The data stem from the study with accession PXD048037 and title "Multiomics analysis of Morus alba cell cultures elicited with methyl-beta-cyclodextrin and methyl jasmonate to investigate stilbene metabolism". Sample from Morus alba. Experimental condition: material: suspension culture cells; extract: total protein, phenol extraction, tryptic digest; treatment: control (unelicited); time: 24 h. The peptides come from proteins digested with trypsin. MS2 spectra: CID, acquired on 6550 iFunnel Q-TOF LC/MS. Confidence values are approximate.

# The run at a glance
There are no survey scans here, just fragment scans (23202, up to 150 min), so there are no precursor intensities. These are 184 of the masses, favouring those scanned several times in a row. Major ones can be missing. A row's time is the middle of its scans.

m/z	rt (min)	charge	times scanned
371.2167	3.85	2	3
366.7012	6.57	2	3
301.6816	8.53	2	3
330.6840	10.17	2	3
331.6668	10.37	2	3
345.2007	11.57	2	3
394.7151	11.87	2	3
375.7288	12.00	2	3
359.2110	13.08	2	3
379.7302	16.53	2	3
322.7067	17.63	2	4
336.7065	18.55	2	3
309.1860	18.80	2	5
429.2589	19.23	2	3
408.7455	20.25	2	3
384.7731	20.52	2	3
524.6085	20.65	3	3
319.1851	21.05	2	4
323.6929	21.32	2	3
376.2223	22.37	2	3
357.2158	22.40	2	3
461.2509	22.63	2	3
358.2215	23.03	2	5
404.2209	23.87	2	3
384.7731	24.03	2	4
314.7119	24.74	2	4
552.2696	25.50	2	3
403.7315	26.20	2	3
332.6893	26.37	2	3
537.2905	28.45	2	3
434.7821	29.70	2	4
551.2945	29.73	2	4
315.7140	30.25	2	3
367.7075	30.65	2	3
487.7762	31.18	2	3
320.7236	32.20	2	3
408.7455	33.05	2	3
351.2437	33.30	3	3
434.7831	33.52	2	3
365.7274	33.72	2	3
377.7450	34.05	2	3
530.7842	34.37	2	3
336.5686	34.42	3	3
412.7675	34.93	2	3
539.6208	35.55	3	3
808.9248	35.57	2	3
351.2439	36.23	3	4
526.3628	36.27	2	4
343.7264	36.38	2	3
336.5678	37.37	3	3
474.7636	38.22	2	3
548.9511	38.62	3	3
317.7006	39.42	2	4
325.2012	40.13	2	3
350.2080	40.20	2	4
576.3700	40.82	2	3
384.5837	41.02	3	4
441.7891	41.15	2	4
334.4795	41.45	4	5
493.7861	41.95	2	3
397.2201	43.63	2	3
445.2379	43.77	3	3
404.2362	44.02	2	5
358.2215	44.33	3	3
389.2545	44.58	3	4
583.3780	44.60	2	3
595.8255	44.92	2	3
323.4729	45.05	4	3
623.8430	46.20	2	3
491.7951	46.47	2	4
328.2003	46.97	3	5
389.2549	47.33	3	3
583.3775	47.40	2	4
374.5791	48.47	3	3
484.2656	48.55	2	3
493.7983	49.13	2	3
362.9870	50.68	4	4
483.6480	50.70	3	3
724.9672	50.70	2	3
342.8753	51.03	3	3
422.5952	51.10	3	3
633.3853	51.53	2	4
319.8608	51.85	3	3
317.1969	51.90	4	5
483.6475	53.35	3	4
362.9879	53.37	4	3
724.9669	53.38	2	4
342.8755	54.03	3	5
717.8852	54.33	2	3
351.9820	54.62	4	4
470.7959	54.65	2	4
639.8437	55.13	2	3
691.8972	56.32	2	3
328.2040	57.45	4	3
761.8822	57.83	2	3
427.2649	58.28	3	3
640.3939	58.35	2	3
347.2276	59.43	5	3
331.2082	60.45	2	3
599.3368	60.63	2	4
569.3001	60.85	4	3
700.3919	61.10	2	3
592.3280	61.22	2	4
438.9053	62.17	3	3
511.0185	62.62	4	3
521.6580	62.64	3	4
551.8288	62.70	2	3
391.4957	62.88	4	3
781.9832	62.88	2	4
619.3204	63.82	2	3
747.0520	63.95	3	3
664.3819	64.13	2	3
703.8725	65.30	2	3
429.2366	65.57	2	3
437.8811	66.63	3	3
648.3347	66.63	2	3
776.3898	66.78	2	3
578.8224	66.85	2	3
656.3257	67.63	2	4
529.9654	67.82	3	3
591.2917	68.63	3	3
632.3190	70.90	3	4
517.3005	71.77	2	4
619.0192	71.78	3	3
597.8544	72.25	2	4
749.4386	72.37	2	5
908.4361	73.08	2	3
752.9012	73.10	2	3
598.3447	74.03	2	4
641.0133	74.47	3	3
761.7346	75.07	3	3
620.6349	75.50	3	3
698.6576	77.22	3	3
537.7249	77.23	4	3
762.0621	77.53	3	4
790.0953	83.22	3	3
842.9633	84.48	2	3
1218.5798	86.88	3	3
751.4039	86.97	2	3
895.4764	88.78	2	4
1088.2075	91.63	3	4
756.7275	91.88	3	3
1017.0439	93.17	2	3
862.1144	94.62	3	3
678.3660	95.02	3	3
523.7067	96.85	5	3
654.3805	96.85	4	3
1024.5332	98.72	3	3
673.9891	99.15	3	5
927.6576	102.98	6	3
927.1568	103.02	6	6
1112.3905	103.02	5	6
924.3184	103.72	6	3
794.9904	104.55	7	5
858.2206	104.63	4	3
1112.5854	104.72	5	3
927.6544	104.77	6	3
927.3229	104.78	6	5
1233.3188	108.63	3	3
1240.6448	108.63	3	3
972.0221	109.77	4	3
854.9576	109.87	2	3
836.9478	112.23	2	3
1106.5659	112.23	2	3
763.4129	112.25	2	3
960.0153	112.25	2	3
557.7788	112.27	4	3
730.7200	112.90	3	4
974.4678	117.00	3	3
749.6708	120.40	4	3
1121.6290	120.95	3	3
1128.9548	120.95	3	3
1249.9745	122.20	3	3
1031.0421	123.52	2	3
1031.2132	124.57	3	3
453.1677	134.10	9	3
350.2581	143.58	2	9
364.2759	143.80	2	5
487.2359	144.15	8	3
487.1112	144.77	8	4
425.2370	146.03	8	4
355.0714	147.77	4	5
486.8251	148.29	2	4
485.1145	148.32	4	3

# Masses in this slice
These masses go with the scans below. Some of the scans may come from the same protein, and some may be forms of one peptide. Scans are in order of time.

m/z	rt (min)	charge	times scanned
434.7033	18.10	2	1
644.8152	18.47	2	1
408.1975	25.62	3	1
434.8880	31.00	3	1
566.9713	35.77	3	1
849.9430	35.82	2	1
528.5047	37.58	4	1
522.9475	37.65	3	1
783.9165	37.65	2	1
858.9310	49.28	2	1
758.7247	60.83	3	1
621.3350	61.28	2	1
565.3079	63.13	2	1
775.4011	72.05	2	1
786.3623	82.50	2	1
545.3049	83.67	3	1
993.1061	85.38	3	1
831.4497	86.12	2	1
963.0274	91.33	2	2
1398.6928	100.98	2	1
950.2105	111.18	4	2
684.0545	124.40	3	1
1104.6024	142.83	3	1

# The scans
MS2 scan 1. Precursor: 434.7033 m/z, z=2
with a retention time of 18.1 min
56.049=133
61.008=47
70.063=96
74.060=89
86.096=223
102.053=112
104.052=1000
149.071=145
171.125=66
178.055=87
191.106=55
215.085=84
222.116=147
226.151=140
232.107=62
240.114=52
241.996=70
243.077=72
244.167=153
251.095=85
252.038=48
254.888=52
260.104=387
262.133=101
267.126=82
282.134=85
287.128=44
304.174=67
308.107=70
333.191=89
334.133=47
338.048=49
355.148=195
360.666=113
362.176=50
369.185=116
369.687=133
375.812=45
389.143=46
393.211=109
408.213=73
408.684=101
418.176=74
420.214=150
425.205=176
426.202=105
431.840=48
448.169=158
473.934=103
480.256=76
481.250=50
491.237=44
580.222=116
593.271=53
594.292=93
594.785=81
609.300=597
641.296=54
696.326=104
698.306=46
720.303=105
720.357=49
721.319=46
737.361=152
Candidate: MQEFTGR [90%]
Assigned peaks:
| m/z | ion |
|---|---|
| 74.06 | immonium T |
| 104.05 | immonium M |
| 243.08 | b2-NH3 |
| 260.10 | b2 |
| 333.19 | y3 |
| 360.67 | y6-NH3^2 |
| 369.19 | y6^2 |
| 389.14 | b3 |
| 480.26 | y4 |
| 609.30 | y5 |
| 737.36 | y6 |

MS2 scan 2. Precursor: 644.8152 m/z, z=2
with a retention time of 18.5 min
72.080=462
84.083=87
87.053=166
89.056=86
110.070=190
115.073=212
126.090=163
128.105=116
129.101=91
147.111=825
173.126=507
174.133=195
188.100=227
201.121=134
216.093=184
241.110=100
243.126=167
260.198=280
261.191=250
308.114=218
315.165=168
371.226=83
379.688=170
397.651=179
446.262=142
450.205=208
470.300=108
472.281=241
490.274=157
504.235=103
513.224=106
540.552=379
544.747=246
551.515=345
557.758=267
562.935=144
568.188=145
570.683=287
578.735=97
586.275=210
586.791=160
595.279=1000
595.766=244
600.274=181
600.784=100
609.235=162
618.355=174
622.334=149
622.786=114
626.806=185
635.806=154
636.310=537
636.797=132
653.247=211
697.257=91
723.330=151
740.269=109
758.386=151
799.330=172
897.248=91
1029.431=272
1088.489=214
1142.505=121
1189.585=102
Candidate: VTNSEHMTELK [99%]
Assigned peaks:
| m/z | ion |
|---|---|
| 72.08 | immonium V |
| 110.07 | immonium H |
| 129.10 | y1-H2O |
| 147.11 | y1 |
| 173.13 | a2 |
| 201.12 | b2 |
| 260.20 | y2 |
| 315.17 | b3 |
| 371.23 | y3-H2O |
| 379.69 | y6^2 |
| 472.28 | y4-H2O |
| 490.27 | y4 |
| 513.22 | b5-H2O |
| 544.75 | y9^2 |
| 586.28 | y10-H2O^2 |
| 595.28 | y10^2 |
| 635.81 | precursor-H2O^2 |
| 636.31 | precursor-NH3^2 |
| 758.39 | y6 |
| 799.33 | b7 |
| 1029.43 | b9 |
| 1088.49 | y9 |
| 1142.51 | b10 |

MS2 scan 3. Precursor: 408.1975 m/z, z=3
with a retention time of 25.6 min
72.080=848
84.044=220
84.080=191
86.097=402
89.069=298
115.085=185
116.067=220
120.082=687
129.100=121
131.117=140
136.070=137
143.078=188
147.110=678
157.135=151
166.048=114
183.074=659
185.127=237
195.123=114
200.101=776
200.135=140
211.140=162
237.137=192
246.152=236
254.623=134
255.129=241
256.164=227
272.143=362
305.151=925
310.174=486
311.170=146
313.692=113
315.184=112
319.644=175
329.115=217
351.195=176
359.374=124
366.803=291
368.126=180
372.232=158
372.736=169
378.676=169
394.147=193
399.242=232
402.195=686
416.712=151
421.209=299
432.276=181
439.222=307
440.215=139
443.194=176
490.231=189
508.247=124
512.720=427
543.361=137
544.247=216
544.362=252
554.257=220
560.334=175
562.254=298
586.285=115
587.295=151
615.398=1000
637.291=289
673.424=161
Candidate: VVHGDEFEYK [99%]
Assigned peaks:
| m/z | ion |
|---|---|
| 72.08 | immonium V |
| 84.04 | immonium E-H2O |
| 84.08 | immonium K-NH3 |
| 120.08 | immonium F |
| 147.11 | y1 |
| 254.62 | b5^2 |
| 310.17 | y2 |
| 402.20 | precursor-H2O^3 |
| 421.21 | y3-H2O |
| 439.22 | y3 |
| 490.23 | b5-H2O |
| 508.25 | b5 |
| 512.72 | y8^2 |
| 562.25 | y9^2 |
| 586.29 | y4 |
| 637.29 | b6 |

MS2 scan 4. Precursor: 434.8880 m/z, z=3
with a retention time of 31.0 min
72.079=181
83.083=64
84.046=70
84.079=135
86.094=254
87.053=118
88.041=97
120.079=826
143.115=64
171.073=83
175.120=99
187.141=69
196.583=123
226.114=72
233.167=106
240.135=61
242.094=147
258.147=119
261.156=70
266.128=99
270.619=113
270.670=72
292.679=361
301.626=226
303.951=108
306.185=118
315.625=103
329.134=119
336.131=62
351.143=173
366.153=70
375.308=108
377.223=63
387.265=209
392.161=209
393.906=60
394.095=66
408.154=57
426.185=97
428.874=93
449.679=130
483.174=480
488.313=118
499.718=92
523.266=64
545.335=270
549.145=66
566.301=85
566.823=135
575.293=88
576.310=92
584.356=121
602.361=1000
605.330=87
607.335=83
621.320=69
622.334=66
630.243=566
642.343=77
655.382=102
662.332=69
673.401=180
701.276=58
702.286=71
Candidate: HQGC(+57.02)FAGGTVLR [99%]
Assigned peaks:
| m/z | ion |
|---|---|
| 72.08 | immonium V |
| 86.09 | immonium L/I |
| 120.08 | immonium F |
| 175.12 | y1 |
| 242.09 | b4^2 |
| 266.13 | b2 |
| 292.68 | y6-H2O^2 |
| 315.63 | b5^2 |
| 351.14 | b6^2 |
| 387.27 | y3 |
| 428.87 | precursor-H2O^3 |
| 449.68 | b9-H2O^2 |
| 483.17 | b4 |
| 488.31 | y4 |
| 499.72 | b10-NH3^2 |
| 545.34 | y5 |
| 584.36 | y6-H2O |
| 602.36 | y6 |
| 630.24 | b5 |
| 655.38 | y7-H2O |
| 673.40 | y7 |
| 701.28 | b6 |

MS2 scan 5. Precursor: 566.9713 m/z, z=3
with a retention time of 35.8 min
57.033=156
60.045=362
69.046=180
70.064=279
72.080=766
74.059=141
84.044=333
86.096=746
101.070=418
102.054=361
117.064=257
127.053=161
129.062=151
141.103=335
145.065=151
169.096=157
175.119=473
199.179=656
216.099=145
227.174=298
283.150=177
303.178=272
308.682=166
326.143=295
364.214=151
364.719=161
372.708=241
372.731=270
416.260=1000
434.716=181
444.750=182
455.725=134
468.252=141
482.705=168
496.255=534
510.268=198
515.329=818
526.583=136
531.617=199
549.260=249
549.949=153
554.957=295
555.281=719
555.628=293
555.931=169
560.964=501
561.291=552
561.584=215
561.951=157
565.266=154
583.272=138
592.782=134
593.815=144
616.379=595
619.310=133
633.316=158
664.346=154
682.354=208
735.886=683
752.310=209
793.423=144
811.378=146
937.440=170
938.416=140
Candidate: APNNVSVEGSQTVIQR [90%]
Assigned peaks:
| m/z | ion |
|---|---|
| 60.05 | immonium S |
| 70.06 | immonium P |
| 72.08 | immonium V |
| 74.06 | immonium T |
| 84.04 | immonium E-H2O |
| 86.10 | immonium L/I |
| 101.07 | immonium Q |
| 102.05 | immonium E |
| 141.10 | a2 |
| 169.10 | b2 |
| 175.12 | y1 |
| 216.10 | internal-SQ |
| 303.18 | y2 |
| 326.14 | internal-PNN |
| 364.21 | y6-NH3^2 |
| 416.26 | y3 |
| 444.75 | y8^2 |
| 468.25 | a5 |
| 496.26 | b5 |
| 515.33 | y4 |
| 560.96 | precursor-H2O^3 |
| 561.29 | precursor-NH3^3 |
| 565.27 | b6-H2O |
| 583.27 | b6 |
| 593.82 | y11-NH3^2 |
| 616.38 | y5 |
| 664.35 | b7-H2O |
| 682.35 | b7 |
| 811.38 | b8 |
| 937.44 | b10-H2O |
| 938.42 | b10-NH3 |

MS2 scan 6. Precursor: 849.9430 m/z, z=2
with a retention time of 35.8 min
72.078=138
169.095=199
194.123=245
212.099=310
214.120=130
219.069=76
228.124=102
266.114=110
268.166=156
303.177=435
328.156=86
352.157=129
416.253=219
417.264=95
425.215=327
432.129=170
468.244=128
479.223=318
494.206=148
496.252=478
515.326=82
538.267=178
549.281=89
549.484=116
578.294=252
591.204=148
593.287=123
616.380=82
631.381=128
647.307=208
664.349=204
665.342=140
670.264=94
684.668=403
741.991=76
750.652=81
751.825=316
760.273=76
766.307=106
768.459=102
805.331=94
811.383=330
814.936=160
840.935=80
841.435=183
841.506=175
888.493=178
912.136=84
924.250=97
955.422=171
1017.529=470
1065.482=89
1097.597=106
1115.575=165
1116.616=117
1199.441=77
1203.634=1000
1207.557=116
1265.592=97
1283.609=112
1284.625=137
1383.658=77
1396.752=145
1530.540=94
The same neutral mass as scan 5, in a different charge state and at about the same time. Recurring here: scan 5's b2, b5, b8, y2, y3, y4 and y5.
Candidate: APNNVSVEGSQTVIQR [99%]
Assigned peaks:
| m/z | ion |
|---|---|
| 72.08 | immonium V |
| 169.10 | b2 |
| 214.12 | internal-NV |
| 266.11 | b3-NH3 |
| 303.18 | y2 |
| 416.25 | y3 |
| 425.22 | internal-PNNV |
| 479.22 | b5-NH3 |
| 496.25 | b5 |
| 515.33 | y4 |
| 616.38 | y5 |
| 664.35 | b7-H2O |
| 811.38 | b8 |
| 840.94 | precursor-H2O^2 |
| 841.44 | precursor-NH3^2 |
| 888.49 | y8 |
| 1017.53 | y9 |
| 1065.48 | b11-H2O |
| 1116.62 | y10 |
| 1203.63 | y11 |
| 1265.59 | b13-H2O |
| 1283.61 | b13 |

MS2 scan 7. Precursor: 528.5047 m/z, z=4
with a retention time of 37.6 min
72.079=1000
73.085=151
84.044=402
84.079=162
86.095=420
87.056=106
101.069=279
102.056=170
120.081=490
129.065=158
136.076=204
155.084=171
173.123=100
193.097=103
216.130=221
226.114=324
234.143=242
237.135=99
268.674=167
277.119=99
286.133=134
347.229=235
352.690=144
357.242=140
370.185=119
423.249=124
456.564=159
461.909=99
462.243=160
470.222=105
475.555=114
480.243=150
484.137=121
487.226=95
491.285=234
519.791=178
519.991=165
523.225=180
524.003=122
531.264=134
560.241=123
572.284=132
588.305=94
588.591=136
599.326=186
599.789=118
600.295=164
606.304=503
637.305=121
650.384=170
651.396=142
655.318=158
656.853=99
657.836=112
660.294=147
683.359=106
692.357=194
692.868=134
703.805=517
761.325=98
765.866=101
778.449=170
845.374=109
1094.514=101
Candidate: VVHGDEFEYKDSVDGSISK [90%]
Assigned peaks:
| m/z | ion |
|---|---|
| 72.08 | immonium V |
| 84.04 | immonium E-H2O |
| 84.08 | immonium K-NH3 |
| 86.10 | immonium L/I |
| 102.06 | immonium E |
| 120.08 | immonium F |
| 136.08 | immonium Y |
| 216.13 | y2-H2O |
| 234.14 | y2 |
| 237.14 | y5-H2O^2 |
| 347.23 | y3 |
| 491.29 | y5 |
| 524.00 | precursor-H2O^4 |
| 588.31 | y6-H2O |
| 599.79 | y11^2 |
| 600.30 | y11^2 13C |
| 606.30 | y6 |
| 637.31 | b6 |
| 655.32 | y12-H2O^2 |
| 660.29 | b11^2 |
| 703.81 | b12^2 |

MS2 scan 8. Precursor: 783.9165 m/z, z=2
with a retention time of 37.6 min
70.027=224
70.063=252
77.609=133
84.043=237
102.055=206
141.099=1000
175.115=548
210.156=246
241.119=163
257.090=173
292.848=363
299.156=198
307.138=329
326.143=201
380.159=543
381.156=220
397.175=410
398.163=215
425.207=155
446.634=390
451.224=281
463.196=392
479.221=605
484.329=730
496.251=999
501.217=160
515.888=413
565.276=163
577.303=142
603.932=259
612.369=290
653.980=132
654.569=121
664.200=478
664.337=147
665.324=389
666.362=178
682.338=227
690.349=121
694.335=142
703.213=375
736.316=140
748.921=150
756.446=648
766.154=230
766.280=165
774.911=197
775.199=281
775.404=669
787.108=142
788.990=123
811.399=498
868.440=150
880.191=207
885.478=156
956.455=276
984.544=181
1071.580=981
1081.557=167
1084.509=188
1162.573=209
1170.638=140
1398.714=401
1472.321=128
Candidate: APNNVSVEGSQPVIR [99%]
Assigned peaks:
| m/z | ion |
|---|---|
| 70.06 | immonium P |
| 84.04 | immonium E-H2O |
| 102.06 | immonium E |
| 326.14 | internal-PNN |
| 380.16 | b4-NH3 |
| 397.18 | b4 |
| 479.22 | b5-NH3 |
| 484.33 | y4 |
| 496.25 | b5 |
| 565.28 | b6-H2O |
| 577.30 | y11-NH3^2 |
| 664.34 | b7-H2O |
| 665.32 | b7-NH3 |
| 682.34 | b7 |
| 756.45 | y7 |
| 774.91 | precursor-H2O^2 |
| 775.40 | precursor-NH3^2 |
| 811.40 | b8 |
| 868.44 | y8-NH3 |
| 885.48 | y8 |
| 984.54 | y9 |
| 1071.58 | y10 |
| 1170.64 | y11 |
| 1398.71 | y13 |

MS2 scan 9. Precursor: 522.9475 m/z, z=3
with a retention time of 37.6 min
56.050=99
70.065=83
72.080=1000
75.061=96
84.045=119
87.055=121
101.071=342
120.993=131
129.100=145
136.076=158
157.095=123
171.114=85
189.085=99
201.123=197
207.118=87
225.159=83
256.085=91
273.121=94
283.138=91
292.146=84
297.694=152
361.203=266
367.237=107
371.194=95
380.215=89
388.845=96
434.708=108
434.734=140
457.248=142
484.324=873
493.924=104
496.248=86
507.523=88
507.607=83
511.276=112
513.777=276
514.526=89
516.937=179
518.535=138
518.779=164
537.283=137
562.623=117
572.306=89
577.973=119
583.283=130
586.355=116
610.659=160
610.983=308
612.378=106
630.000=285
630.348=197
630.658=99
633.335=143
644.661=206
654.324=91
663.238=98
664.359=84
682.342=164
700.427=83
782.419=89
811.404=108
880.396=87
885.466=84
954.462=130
The same neutral mass as scan 8, at another charge and at about the same time. Shared peaks include scan 8's b5, b7, b8, y4 and y8.
Candidate: APNNVSVEGSQPVIR [99%]
Assigned peaks:
| m/z | ion |
|---|---|
| 70.07 | immonium P |
| 72.08 | immonium V |
| 84.05 | immonium E-H2O |
| 87.06 | immonium N |
| 101.07 | immonium Q |
| 283.14 | b3 |
| 434.73 | y8-NH3^2 |
| 484.32 | y4 |
| 496.25 | b5 |
| 516.94 | precursor-H2O^3 |
| 583.28 | b6 |
| 612.38 | y5 |
| 682.34 | b7 |
| 811.40 | b8 |
| 885.47 | y8 |

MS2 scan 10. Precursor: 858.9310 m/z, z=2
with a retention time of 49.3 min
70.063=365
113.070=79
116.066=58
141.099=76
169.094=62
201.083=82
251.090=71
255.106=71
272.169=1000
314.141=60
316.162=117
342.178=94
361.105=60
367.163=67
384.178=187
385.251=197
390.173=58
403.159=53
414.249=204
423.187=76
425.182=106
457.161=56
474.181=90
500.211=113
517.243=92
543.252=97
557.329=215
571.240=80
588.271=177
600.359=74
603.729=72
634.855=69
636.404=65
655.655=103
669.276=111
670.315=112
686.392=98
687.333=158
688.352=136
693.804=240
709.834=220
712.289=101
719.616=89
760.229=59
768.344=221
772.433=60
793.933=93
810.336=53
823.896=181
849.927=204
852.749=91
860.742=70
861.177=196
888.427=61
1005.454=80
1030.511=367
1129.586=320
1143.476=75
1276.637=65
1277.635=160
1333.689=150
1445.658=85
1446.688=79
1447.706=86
Candidate: APTNGFVEESQTAIPR [99%]
Assigned peaks:
| m/z | ion |
|---|---|
| 70.06 | immonium P |
| 141.10 | a2 |
| 169.09 | b2 |
| 272.17 | y2 |
| 367.16 | b4-NH3 |
| 384.18 | b4 |
| 385.25 | y3 |
| 423.19 | b5-H2O |
| 474.18 | internal-EESQ |
| 557.33 | y5 |
| 571.24 | b6-NH3 |
| 588.27 | b6 |
| 670.32 | b7-NH3 |
| 687.33 | b7 |
| 772.43 | y7 |
| 849.93 | precursor-H2O^2 |
| 1030.51 | y9 |
| 1129.59 | y10 |
| 1143.48 | b11-NH3 |
| 1276.64 | y11 |
| 1333.69 | y12 |
| 1445.66 | b14 |
| 1447.71 | y13 |

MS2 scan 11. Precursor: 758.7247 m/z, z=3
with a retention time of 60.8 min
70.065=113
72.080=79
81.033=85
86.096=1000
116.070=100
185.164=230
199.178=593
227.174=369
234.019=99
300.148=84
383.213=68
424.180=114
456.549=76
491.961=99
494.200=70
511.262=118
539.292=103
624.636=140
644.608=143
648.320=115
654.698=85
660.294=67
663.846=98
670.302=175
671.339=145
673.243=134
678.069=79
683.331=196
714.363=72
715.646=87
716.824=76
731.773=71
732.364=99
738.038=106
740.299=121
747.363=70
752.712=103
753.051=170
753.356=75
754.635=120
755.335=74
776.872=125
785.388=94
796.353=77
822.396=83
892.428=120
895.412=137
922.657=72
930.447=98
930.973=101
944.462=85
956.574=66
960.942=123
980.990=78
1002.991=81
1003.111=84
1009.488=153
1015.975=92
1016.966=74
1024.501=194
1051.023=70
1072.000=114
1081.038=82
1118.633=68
Candidate: not identified

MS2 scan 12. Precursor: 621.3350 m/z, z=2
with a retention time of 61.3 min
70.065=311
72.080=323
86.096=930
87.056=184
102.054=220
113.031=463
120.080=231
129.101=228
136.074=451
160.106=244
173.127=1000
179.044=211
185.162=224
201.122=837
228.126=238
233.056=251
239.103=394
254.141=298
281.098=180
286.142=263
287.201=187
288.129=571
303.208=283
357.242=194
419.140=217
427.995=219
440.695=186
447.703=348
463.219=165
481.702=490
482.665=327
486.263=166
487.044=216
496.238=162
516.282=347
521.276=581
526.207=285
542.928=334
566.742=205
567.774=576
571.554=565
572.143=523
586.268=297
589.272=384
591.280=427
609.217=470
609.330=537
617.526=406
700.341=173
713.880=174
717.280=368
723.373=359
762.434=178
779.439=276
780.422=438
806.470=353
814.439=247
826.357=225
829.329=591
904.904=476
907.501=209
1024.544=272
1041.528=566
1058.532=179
Candidate: SIFDFESIRK [90%]
Assigned peaks:
| m/z | ion |
|---|---|
| 86.10 | immonium L/I |
| 102.05 | immonium E |
| 120.08 | immonium F |
| 129.10 | y1-H2O |
| 173.13 | a2 |
| 201.12 | b2 |
| 303.21 | y2 |
| 463.22 | b4 |
| 486.26 | internal-ESIR |
| 521.28 | y8^2 |
| 779.44 | y6 |
| 826.36 | b7 |
| 1041.53 | y8 |

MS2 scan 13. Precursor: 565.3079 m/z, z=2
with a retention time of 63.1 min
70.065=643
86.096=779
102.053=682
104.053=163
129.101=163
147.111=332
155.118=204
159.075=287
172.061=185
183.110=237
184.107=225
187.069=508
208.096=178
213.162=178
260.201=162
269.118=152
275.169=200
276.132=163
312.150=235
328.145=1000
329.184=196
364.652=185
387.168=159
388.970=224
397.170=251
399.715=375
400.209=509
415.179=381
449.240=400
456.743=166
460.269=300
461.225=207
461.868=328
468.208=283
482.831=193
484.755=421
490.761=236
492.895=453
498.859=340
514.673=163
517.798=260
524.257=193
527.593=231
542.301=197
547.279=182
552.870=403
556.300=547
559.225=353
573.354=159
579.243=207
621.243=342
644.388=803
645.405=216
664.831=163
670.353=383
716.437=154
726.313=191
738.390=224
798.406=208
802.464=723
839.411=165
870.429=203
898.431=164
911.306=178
Candidate: (+27.99)-LGESAAIEALK [45%]; else (+27.99)-LGESAAIEAIK [45%]
Assigned peaks (top candidate):
| m/z | ion |
|---|---|
| 86.10 | immonium L/I |
| 102.05 | immonium E |
| 129.10 | y1-H2O |
| 147.11 | y1 |
| 260.20 | y2 |
| 328.15 | b3 |
| 397.17 | b4-H2O |
| 415.18 | b4 |
| 460.27 | y4 |
| 468.21 | b5-H2O |
| 556.30 | precursor-H2O^2 |
| 573.35 | y5 |
| 644.39 | y6 |
| 670.35 | b7 |
| 802.46 | y8 |
| 870.43 | b9 |

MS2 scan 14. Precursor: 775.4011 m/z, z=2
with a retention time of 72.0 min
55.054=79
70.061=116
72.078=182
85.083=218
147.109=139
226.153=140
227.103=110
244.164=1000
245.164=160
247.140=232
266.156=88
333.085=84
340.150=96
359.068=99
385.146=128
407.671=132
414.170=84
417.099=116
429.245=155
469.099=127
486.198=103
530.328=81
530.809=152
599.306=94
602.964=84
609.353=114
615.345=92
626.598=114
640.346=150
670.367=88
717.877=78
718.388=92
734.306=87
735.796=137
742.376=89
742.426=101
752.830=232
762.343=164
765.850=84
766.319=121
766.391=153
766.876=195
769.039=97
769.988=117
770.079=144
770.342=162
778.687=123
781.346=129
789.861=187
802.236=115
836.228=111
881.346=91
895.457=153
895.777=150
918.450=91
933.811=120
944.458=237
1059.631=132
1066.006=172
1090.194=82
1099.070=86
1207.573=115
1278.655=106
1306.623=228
Candidate: not identified

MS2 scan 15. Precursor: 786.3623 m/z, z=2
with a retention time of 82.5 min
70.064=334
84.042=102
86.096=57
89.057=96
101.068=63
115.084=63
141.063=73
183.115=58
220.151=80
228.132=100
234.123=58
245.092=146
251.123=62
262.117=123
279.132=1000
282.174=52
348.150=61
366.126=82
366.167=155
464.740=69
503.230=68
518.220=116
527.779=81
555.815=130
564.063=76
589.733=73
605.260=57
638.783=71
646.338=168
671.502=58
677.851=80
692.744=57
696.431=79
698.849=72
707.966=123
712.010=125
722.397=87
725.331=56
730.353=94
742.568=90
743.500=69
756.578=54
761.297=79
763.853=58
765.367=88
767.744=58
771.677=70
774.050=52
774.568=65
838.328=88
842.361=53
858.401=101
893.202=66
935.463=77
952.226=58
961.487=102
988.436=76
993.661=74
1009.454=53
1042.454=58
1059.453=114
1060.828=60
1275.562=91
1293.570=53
Candidate: NIQTC(+57.02)LEEAFSPY [65%]
Assigned peaks:
| m/z | ion |
|---|---|
| 70.06 | immonium P |
| 86.10 | immonium L/I |
| 228.13 | b2 |
| 279.13 | y2 |
| 348.15 | y3-H2O |
| 366.17 | y3 |
| 503.23 | internal-IQTC(+57.02) |
| 730.35 | b6 |
| 842.36 | y7 |
| 988.44 | b8 |
| 1042.45 | b9-NH3 |
| 1275.56 | b11-H2O |
| 1293.57 | b11 |

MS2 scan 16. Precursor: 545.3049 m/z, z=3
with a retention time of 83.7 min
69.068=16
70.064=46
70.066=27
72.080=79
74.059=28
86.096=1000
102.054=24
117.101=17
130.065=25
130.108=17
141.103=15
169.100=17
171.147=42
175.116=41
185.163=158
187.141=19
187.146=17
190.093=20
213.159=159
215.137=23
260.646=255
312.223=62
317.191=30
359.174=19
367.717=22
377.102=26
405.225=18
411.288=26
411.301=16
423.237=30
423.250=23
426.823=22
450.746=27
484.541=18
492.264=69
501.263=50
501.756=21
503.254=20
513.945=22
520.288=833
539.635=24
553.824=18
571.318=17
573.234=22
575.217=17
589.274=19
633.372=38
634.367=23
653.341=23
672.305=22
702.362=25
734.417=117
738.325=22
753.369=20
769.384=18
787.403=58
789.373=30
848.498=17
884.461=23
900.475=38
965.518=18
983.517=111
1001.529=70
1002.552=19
Candidate: VLVVC(+57.02)SELTIPTFR [99%]
Assigned peaks:
| m/z | ion |
|---|---|
| 70.07 | immonium P |
| 72.08 | immonium V |
| 74.06 | immonium T |
| 86.10 | immonium L/I |
| 102.05 | immonium E |
| 175.12 | y1 |
| 185.16 | a2 |
| 213.16 | b2 |
| 215.14 | internal-LT |
| 260.65 | y4^2 |
| 312.22 | b3 |
| 317.19 | y5^2 |
| 359.17 | internal-VVC(+57.02) |
| 367.72 | y6^2 |
| 405.23 | y3-H2O |
| 411.30 | b4 |
| 423.24 | y3 |
| 503.25 | y4-NH3 |
| 520.29 | y4 |
| 539.64 | precursor-NH3^3 |
| 571.32 | b5 |
| 633.37 | y5 |
| 653.34 | y11-NH3^2 |
| 702.36 | y12-H2O^2 |
| 734.42 | y6 |
| 769.38 | b7-H2O |
| 787.40 | b7 |
| 900.48 | b8 |
| 983.52 | b9-H2O |
| 1001.53 | b9 |

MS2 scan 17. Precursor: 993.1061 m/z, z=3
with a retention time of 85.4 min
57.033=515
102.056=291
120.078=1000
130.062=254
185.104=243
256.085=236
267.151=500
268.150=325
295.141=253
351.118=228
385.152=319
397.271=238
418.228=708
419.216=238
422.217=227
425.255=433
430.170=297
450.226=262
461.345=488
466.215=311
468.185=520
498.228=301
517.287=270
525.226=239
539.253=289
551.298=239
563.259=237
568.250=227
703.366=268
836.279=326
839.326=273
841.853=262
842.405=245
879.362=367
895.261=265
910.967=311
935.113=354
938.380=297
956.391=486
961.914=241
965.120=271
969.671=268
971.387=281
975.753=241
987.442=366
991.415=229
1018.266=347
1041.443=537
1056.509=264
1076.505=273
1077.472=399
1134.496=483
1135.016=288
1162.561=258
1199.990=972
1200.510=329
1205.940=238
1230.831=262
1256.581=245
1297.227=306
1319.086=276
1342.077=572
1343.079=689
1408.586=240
Candidate: FFGNLMDAGLC(+57.02)SIC(+57.02)GEESFGTGSDHIR [90%]
Assigned peaks:
| m/z | ion |
|---|---|
| 120.08 | immonium F |
| 267.15 | a2 |
| 295.14 | b2 |
| 425.26 | y3 |
| 466.22 | b4 |
| 842.41 | y8 |
| 879.36 | b8-NH3 |
| 956.39 | y17^2 |
| 1041.44 | y19^2 |
| 1076.51 | y10 |
| 1134.50 | y21^2 |
| 1199.99 | y22^2 |
| 1342.08 | y25^2 |

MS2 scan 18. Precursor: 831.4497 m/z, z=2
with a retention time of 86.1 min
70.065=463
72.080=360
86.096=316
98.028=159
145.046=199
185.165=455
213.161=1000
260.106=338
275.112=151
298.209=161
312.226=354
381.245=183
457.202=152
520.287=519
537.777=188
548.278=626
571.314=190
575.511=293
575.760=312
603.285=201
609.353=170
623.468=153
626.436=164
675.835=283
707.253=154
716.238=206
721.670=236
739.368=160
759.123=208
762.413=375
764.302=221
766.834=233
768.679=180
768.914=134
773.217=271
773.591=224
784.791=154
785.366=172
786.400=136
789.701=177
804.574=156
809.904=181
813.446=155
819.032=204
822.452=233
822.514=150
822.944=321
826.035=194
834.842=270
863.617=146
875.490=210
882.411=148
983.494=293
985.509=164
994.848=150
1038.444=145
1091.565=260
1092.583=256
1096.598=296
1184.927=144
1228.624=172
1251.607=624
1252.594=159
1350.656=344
Compared with scan 16, the neutral mass is about 27.99 Da heavier. Recurring here: scan 16's b2, b3 and b5. Moved by the same mass: scan 16's y4 to 548.28, y6 to 762.41.
Candidate: VLVVC(+57.02)SELTIPT(+27.99)FR [55%]; else VLVVC(+57.02)SELT(+27.99)IPTFR [30%]
Assigned peaks (top candidate):
| m/z | ion |
|---|---|
| 70.07 | immonium P |
| 72.08 | immonium V |
| 86.10 | immonium L/I |
| 185.17 | a2 |
| 213.16 | b2 |
| 260.11 | internal-VC(+57.02) |
| 312.23 | b3 |
| 537.78 | y9-NH3^2 |
| 548.28 | y4 |
| 571.31 | b5 |
| 675.84 | y11^2 |
| 762.41 | y6 |
| 875.49 | y7 |
| 1091.57 | y9 |
| 1096.60 | b10-H2O |
| 1251.61 | y10 |
| 1350.66 | y11 |

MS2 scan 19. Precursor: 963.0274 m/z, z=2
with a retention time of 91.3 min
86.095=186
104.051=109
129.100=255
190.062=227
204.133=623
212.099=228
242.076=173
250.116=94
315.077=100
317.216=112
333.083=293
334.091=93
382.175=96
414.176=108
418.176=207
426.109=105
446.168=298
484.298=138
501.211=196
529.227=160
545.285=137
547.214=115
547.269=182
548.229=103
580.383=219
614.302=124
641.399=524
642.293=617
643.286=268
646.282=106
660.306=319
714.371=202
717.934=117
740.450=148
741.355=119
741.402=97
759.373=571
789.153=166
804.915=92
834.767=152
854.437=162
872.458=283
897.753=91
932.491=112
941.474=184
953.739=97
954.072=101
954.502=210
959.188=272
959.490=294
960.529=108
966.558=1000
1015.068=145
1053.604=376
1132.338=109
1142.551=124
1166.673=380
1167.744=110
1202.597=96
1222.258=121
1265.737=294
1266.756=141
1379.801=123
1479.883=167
Candidate: DC(+57.02)GLTIVLSPEVPNLIGK [99%]
Assigned peaks:
| m/z | ion |
|---|---|
| 86.10 | immonium L/I |
| 129.10 | y1-H2O |
| 204.13 | y2 |
| 315.08 | b3-H2O |
| 317.22 | y3 |
| 333.08 | b3 |
| 418.18 | a4 |
| 446.17 | b4 |
| 547.21 | b5 |
| 641.40 | y6 |
| 642.29 | b6-H2O |
| 660.31 | b6 |
| 740.45 | y14^2 |
| 741.36 | b7-H2O |
| 759.37 | b7 |
| 854.44 | b8-H2O |
| 872.46 | b8 |
| 941.47 | b9-H2O |
| 954.50 | precursor-NH3^2 |
| 959.49 | b9 |
| 966.56 | y9 |
| 1053.60 | y10 |
| 1166.67 | y11 |
| 1265.74 | y12 |
| 1479.88 | y14 |

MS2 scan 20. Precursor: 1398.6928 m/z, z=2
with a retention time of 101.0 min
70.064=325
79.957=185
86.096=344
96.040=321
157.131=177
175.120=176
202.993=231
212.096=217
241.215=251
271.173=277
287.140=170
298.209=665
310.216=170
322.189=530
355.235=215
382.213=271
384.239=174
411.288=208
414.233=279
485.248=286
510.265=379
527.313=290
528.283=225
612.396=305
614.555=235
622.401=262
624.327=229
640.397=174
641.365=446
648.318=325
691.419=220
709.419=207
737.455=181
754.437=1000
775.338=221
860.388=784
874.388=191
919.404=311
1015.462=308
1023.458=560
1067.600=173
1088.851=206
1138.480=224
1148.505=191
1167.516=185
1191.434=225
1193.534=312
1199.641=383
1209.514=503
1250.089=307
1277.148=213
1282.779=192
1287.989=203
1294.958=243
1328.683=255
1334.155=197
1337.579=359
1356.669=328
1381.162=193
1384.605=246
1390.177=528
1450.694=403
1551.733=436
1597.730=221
Candidate: ILAIGTANPSNFFIQADYPDYYFR [99%]
Assigned peaks:
| m/z | ion |
|---|---|
| 70.06 | immonium P |
| 86.10 | immonium L/I |
| 175.12 | y1 |
| 298.21 | b3 |
| 322.19 | y2 |
| 355.24 | internal-LAIG |
| 485.25 | y3 |
| 622.40 | b7-H2O |
| 640.40 | b7 |
| 648.32 | y4 |
| 754.44 | b8 |
| 860.39 | y6 |
| 1023.46 | y7 |
| 1138.48 | y8 |
| 1193.53 | y20^2 |
| 1199.64 | b12 |
| 1209.51 | y9 |
| 1250.09 | y21^2 |
| 1328.68 | b13-H2O |
| 1337.58 | y10 |
| 1390.18 | precursor-NH3^2 |
| 1597.73 | y12 |

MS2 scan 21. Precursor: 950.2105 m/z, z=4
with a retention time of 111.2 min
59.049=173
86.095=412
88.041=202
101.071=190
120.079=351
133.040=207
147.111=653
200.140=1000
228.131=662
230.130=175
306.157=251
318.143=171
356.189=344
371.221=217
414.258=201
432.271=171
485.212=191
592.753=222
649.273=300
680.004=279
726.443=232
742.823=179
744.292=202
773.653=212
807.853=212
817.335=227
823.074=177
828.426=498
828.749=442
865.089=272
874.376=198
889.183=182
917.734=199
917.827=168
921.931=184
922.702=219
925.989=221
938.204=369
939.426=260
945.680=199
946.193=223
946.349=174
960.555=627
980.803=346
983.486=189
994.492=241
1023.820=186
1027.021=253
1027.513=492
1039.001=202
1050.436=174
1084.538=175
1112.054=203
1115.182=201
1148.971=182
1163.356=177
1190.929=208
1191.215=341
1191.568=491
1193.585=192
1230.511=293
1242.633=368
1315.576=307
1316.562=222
Candidate: NIQTC(+57.02)LEEAFSPYGISDWNSVFWAPHPGGAAIIK, carrying a sodium ion in place of a proton (+21.982 Da) at an undetermined site [40%]
Assigned peaks:
| m/z | ion |
|---|---|
| 86.10 | immonium L/I |
| 101.07 | immonium Q |
| 120.08 | immonium F |
| 133.04 | immonium C(cam) |
| 147.11 | y1 |
| 200.14 | a2 |
| 228.13 | b2 |
| 318.14 | internal-PYG |
| 356.19 | b3 |
| 726.44 | y8 |
| 828.43 | y23^3 |
| 925.99 | y17^2 |
| 945.68 | precursor-H2O^4 |
| 960.56 | y10 |
| 983.49 | y18^2 |
| 1027.02 | y19^2 |
| 1112.05 | y21^2 |
| 1193.59 | y22^2 |
| 1315.58 | b11 |

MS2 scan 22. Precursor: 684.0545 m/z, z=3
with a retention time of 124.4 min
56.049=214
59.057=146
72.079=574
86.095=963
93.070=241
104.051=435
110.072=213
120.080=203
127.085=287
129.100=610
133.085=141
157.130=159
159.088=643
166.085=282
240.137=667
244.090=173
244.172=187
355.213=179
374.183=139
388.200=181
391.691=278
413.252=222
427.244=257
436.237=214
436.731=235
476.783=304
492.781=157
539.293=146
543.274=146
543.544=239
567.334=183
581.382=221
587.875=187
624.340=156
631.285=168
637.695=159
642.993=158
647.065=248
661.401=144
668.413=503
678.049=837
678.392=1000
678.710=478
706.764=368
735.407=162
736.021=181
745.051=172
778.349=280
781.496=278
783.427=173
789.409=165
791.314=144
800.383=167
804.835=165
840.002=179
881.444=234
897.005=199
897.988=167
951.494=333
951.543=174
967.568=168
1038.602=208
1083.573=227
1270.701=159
Candidate: EKDGIWAVLAWLSILAHK [99%]
Assigned peaks:
| m/z | ion |
|---|---|
| 72.08 | immonium V |
| 86.10 | immonium L/I |
| 110.07 | immonium H |
| 129.10 | y1-H2O |
| 240.14 | b2-H2O |
| 355.21 | y3 |
| 391.69 | b7-H2O^2 |
| 543.27 | b5 |
| 581.38 | y5 |
| 661.40 | y12^2 |
| 668.41 | y6 |
| 678.05 | precursor-H2O^3 |
| 678.39 | precursor-NH3^3 |
| 735.41 | b13^2 |
| 781.50 | y7 |
| 783.43 | b14-NH3^2 |
| 800.38 | b7 |
| 881.44 | b8-H2O |
| 897.01 | y16^2 |
| 967.57 | y8 |
| 1038.60 | y9 |
| 1083.57 | b10 |

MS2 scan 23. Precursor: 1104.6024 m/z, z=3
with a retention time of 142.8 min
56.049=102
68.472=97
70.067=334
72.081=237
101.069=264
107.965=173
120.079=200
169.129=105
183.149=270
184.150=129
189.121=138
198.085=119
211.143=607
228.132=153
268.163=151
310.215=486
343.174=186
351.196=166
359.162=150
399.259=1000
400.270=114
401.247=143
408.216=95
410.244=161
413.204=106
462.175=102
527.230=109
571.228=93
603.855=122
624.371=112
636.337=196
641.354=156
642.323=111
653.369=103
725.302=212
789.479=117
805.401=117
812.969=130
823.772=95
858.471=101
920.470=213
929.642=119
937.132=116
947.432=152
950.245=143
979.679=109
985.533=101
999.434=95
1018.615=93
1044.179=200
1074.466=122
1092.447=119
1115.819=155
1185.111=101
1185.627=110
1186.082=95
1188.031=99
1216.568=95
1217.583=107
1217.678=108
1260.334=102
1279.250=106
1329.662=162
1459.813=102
Candidate: STTGDGLEWGVLLGFGPGLTVETVVLQSVPIVA [60%]
Assigned peaks:
| m/z | ion |
|---|---|
| 70.07 | immonium P |
| 72.08 | immonium V |
| 101.07 | immonium Q |
| 120.08 | immonium F |
| 189.12 | y2 |
| 268.16 | internal-PGL |
| 343.17 | internal-WGV |
| 399.26 | y4 |
| 462.18 | b5 |
| 1216.57 | b12 |
| 1329.66 | b13 |

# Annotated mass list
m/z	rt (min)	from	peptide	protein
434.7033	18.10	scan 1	MQEFTGR	phosphoglucomutase (alpha-D-glucose-1,6-bisphosphate-dependent) (W9RGV2)
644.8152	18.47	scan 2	VTNSEHMTELK	a variant or close relative of STS4
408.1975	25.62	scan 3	VVHGDEFEYK	phosphoglucomutase (alpha-D-glucose-1,6-bisphosphate-dependent) (W9RGV2)
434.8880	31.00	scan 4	HQGC(+57.02)FAGGTVLR	STS4
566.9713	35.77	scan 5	APNNVSVEGSQTVIQR	STS4
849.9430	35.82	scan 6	APNNVSVEGSQTVIQR	STS4
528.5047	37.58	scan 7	VVHGDEFEYKDSVDGSISK	phosphoglucomutase (alpha-D-glucose-1,6-bisphosphate-dependent) (W9RGV2)
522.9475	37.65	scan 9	APNNVSVEGSQPVIR	a variant or close relative of STS4
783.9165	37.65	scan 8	APNNVSVEGSQPVIR	a variant or close relative of STS4
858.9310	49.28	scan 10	APTNGFVEESQTAIPR	a variant or close relative of STS4
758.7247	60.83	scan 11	unknown	-
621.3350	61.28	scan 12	SIFDFESIRK	phosphoglucomutase (alpha-D-glucose-1,6-bisphosphate-dependent) (W9RGV2)
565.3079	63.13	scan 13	(+27.99)-LGESAAIEALK (I or L uncertain)	STS4
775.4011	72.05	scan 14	unknown	-
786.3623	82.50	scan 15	NIQTC(+57.02)LEEAFSPY (uncertain)	STS4, if the peptide is right
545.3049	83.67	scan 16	VLVVC(+57.02)SELTIPTFR	STS4
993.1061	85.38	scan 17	FFGNLMDAGLC(+57.02)SIC(+57.02)GEESFGTGSDHIR	phosphoglucomutase (alpha-D-glucose-1,6-bisphosphate-dependent) (W9RGV2)
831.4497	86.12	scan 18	VLVVC(+57.02)SELTIPT(+27.99)FR (site uncertain)	STS4
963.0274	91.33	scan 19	DC(+57.02)GLTIVLSPEVPNLIGK	a variant or close relative of STS4
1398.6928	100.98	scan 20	ILAIGTANPSNFFIQADYPDYYFR	STS4
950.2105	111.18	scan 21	NIQTC(+57.02)LEEAFSPYGISDWNSVFWAPHPGGAAIIK with a sodium ion in place of a proton (+21.982 Da) (unlocalised) (only a guess)	STS4, if the peptide is right
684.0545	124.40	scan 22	EKDGIWAVLAWLSILAHK	phosphoglucomutase (alpha-D-glucose-1,6-bisphosphate-dependent) (W9RGV2)
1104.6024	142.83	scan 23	STTGDGLEWGVLLGFGPGLTVETVVLQSVPIVA (uncertain)	a variant or close relative of STS4, if the peptide is right

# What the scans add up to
- Scans 1, 3, 7, 12, 17 and 22: 6 peptides of phosphoglucomutase (alpha-D-glucose-1,6-bisphosphate-dependent) (L484_011993, W9RGV2, Morus notabilis). These scans cover residues 206-215, 371-415, 488-506 and 569-575 of its 582 residues.
- Scans 2, 4, 5, 6, 8, 9, 10, 13, 16, 18, 19 and 20: 9 peptides of Stilbene synthase 4 (STS4, A0A1B2LQU7, Morus notabilis) or of its close relatives. Scans 15, 21 and 23 may belong here too.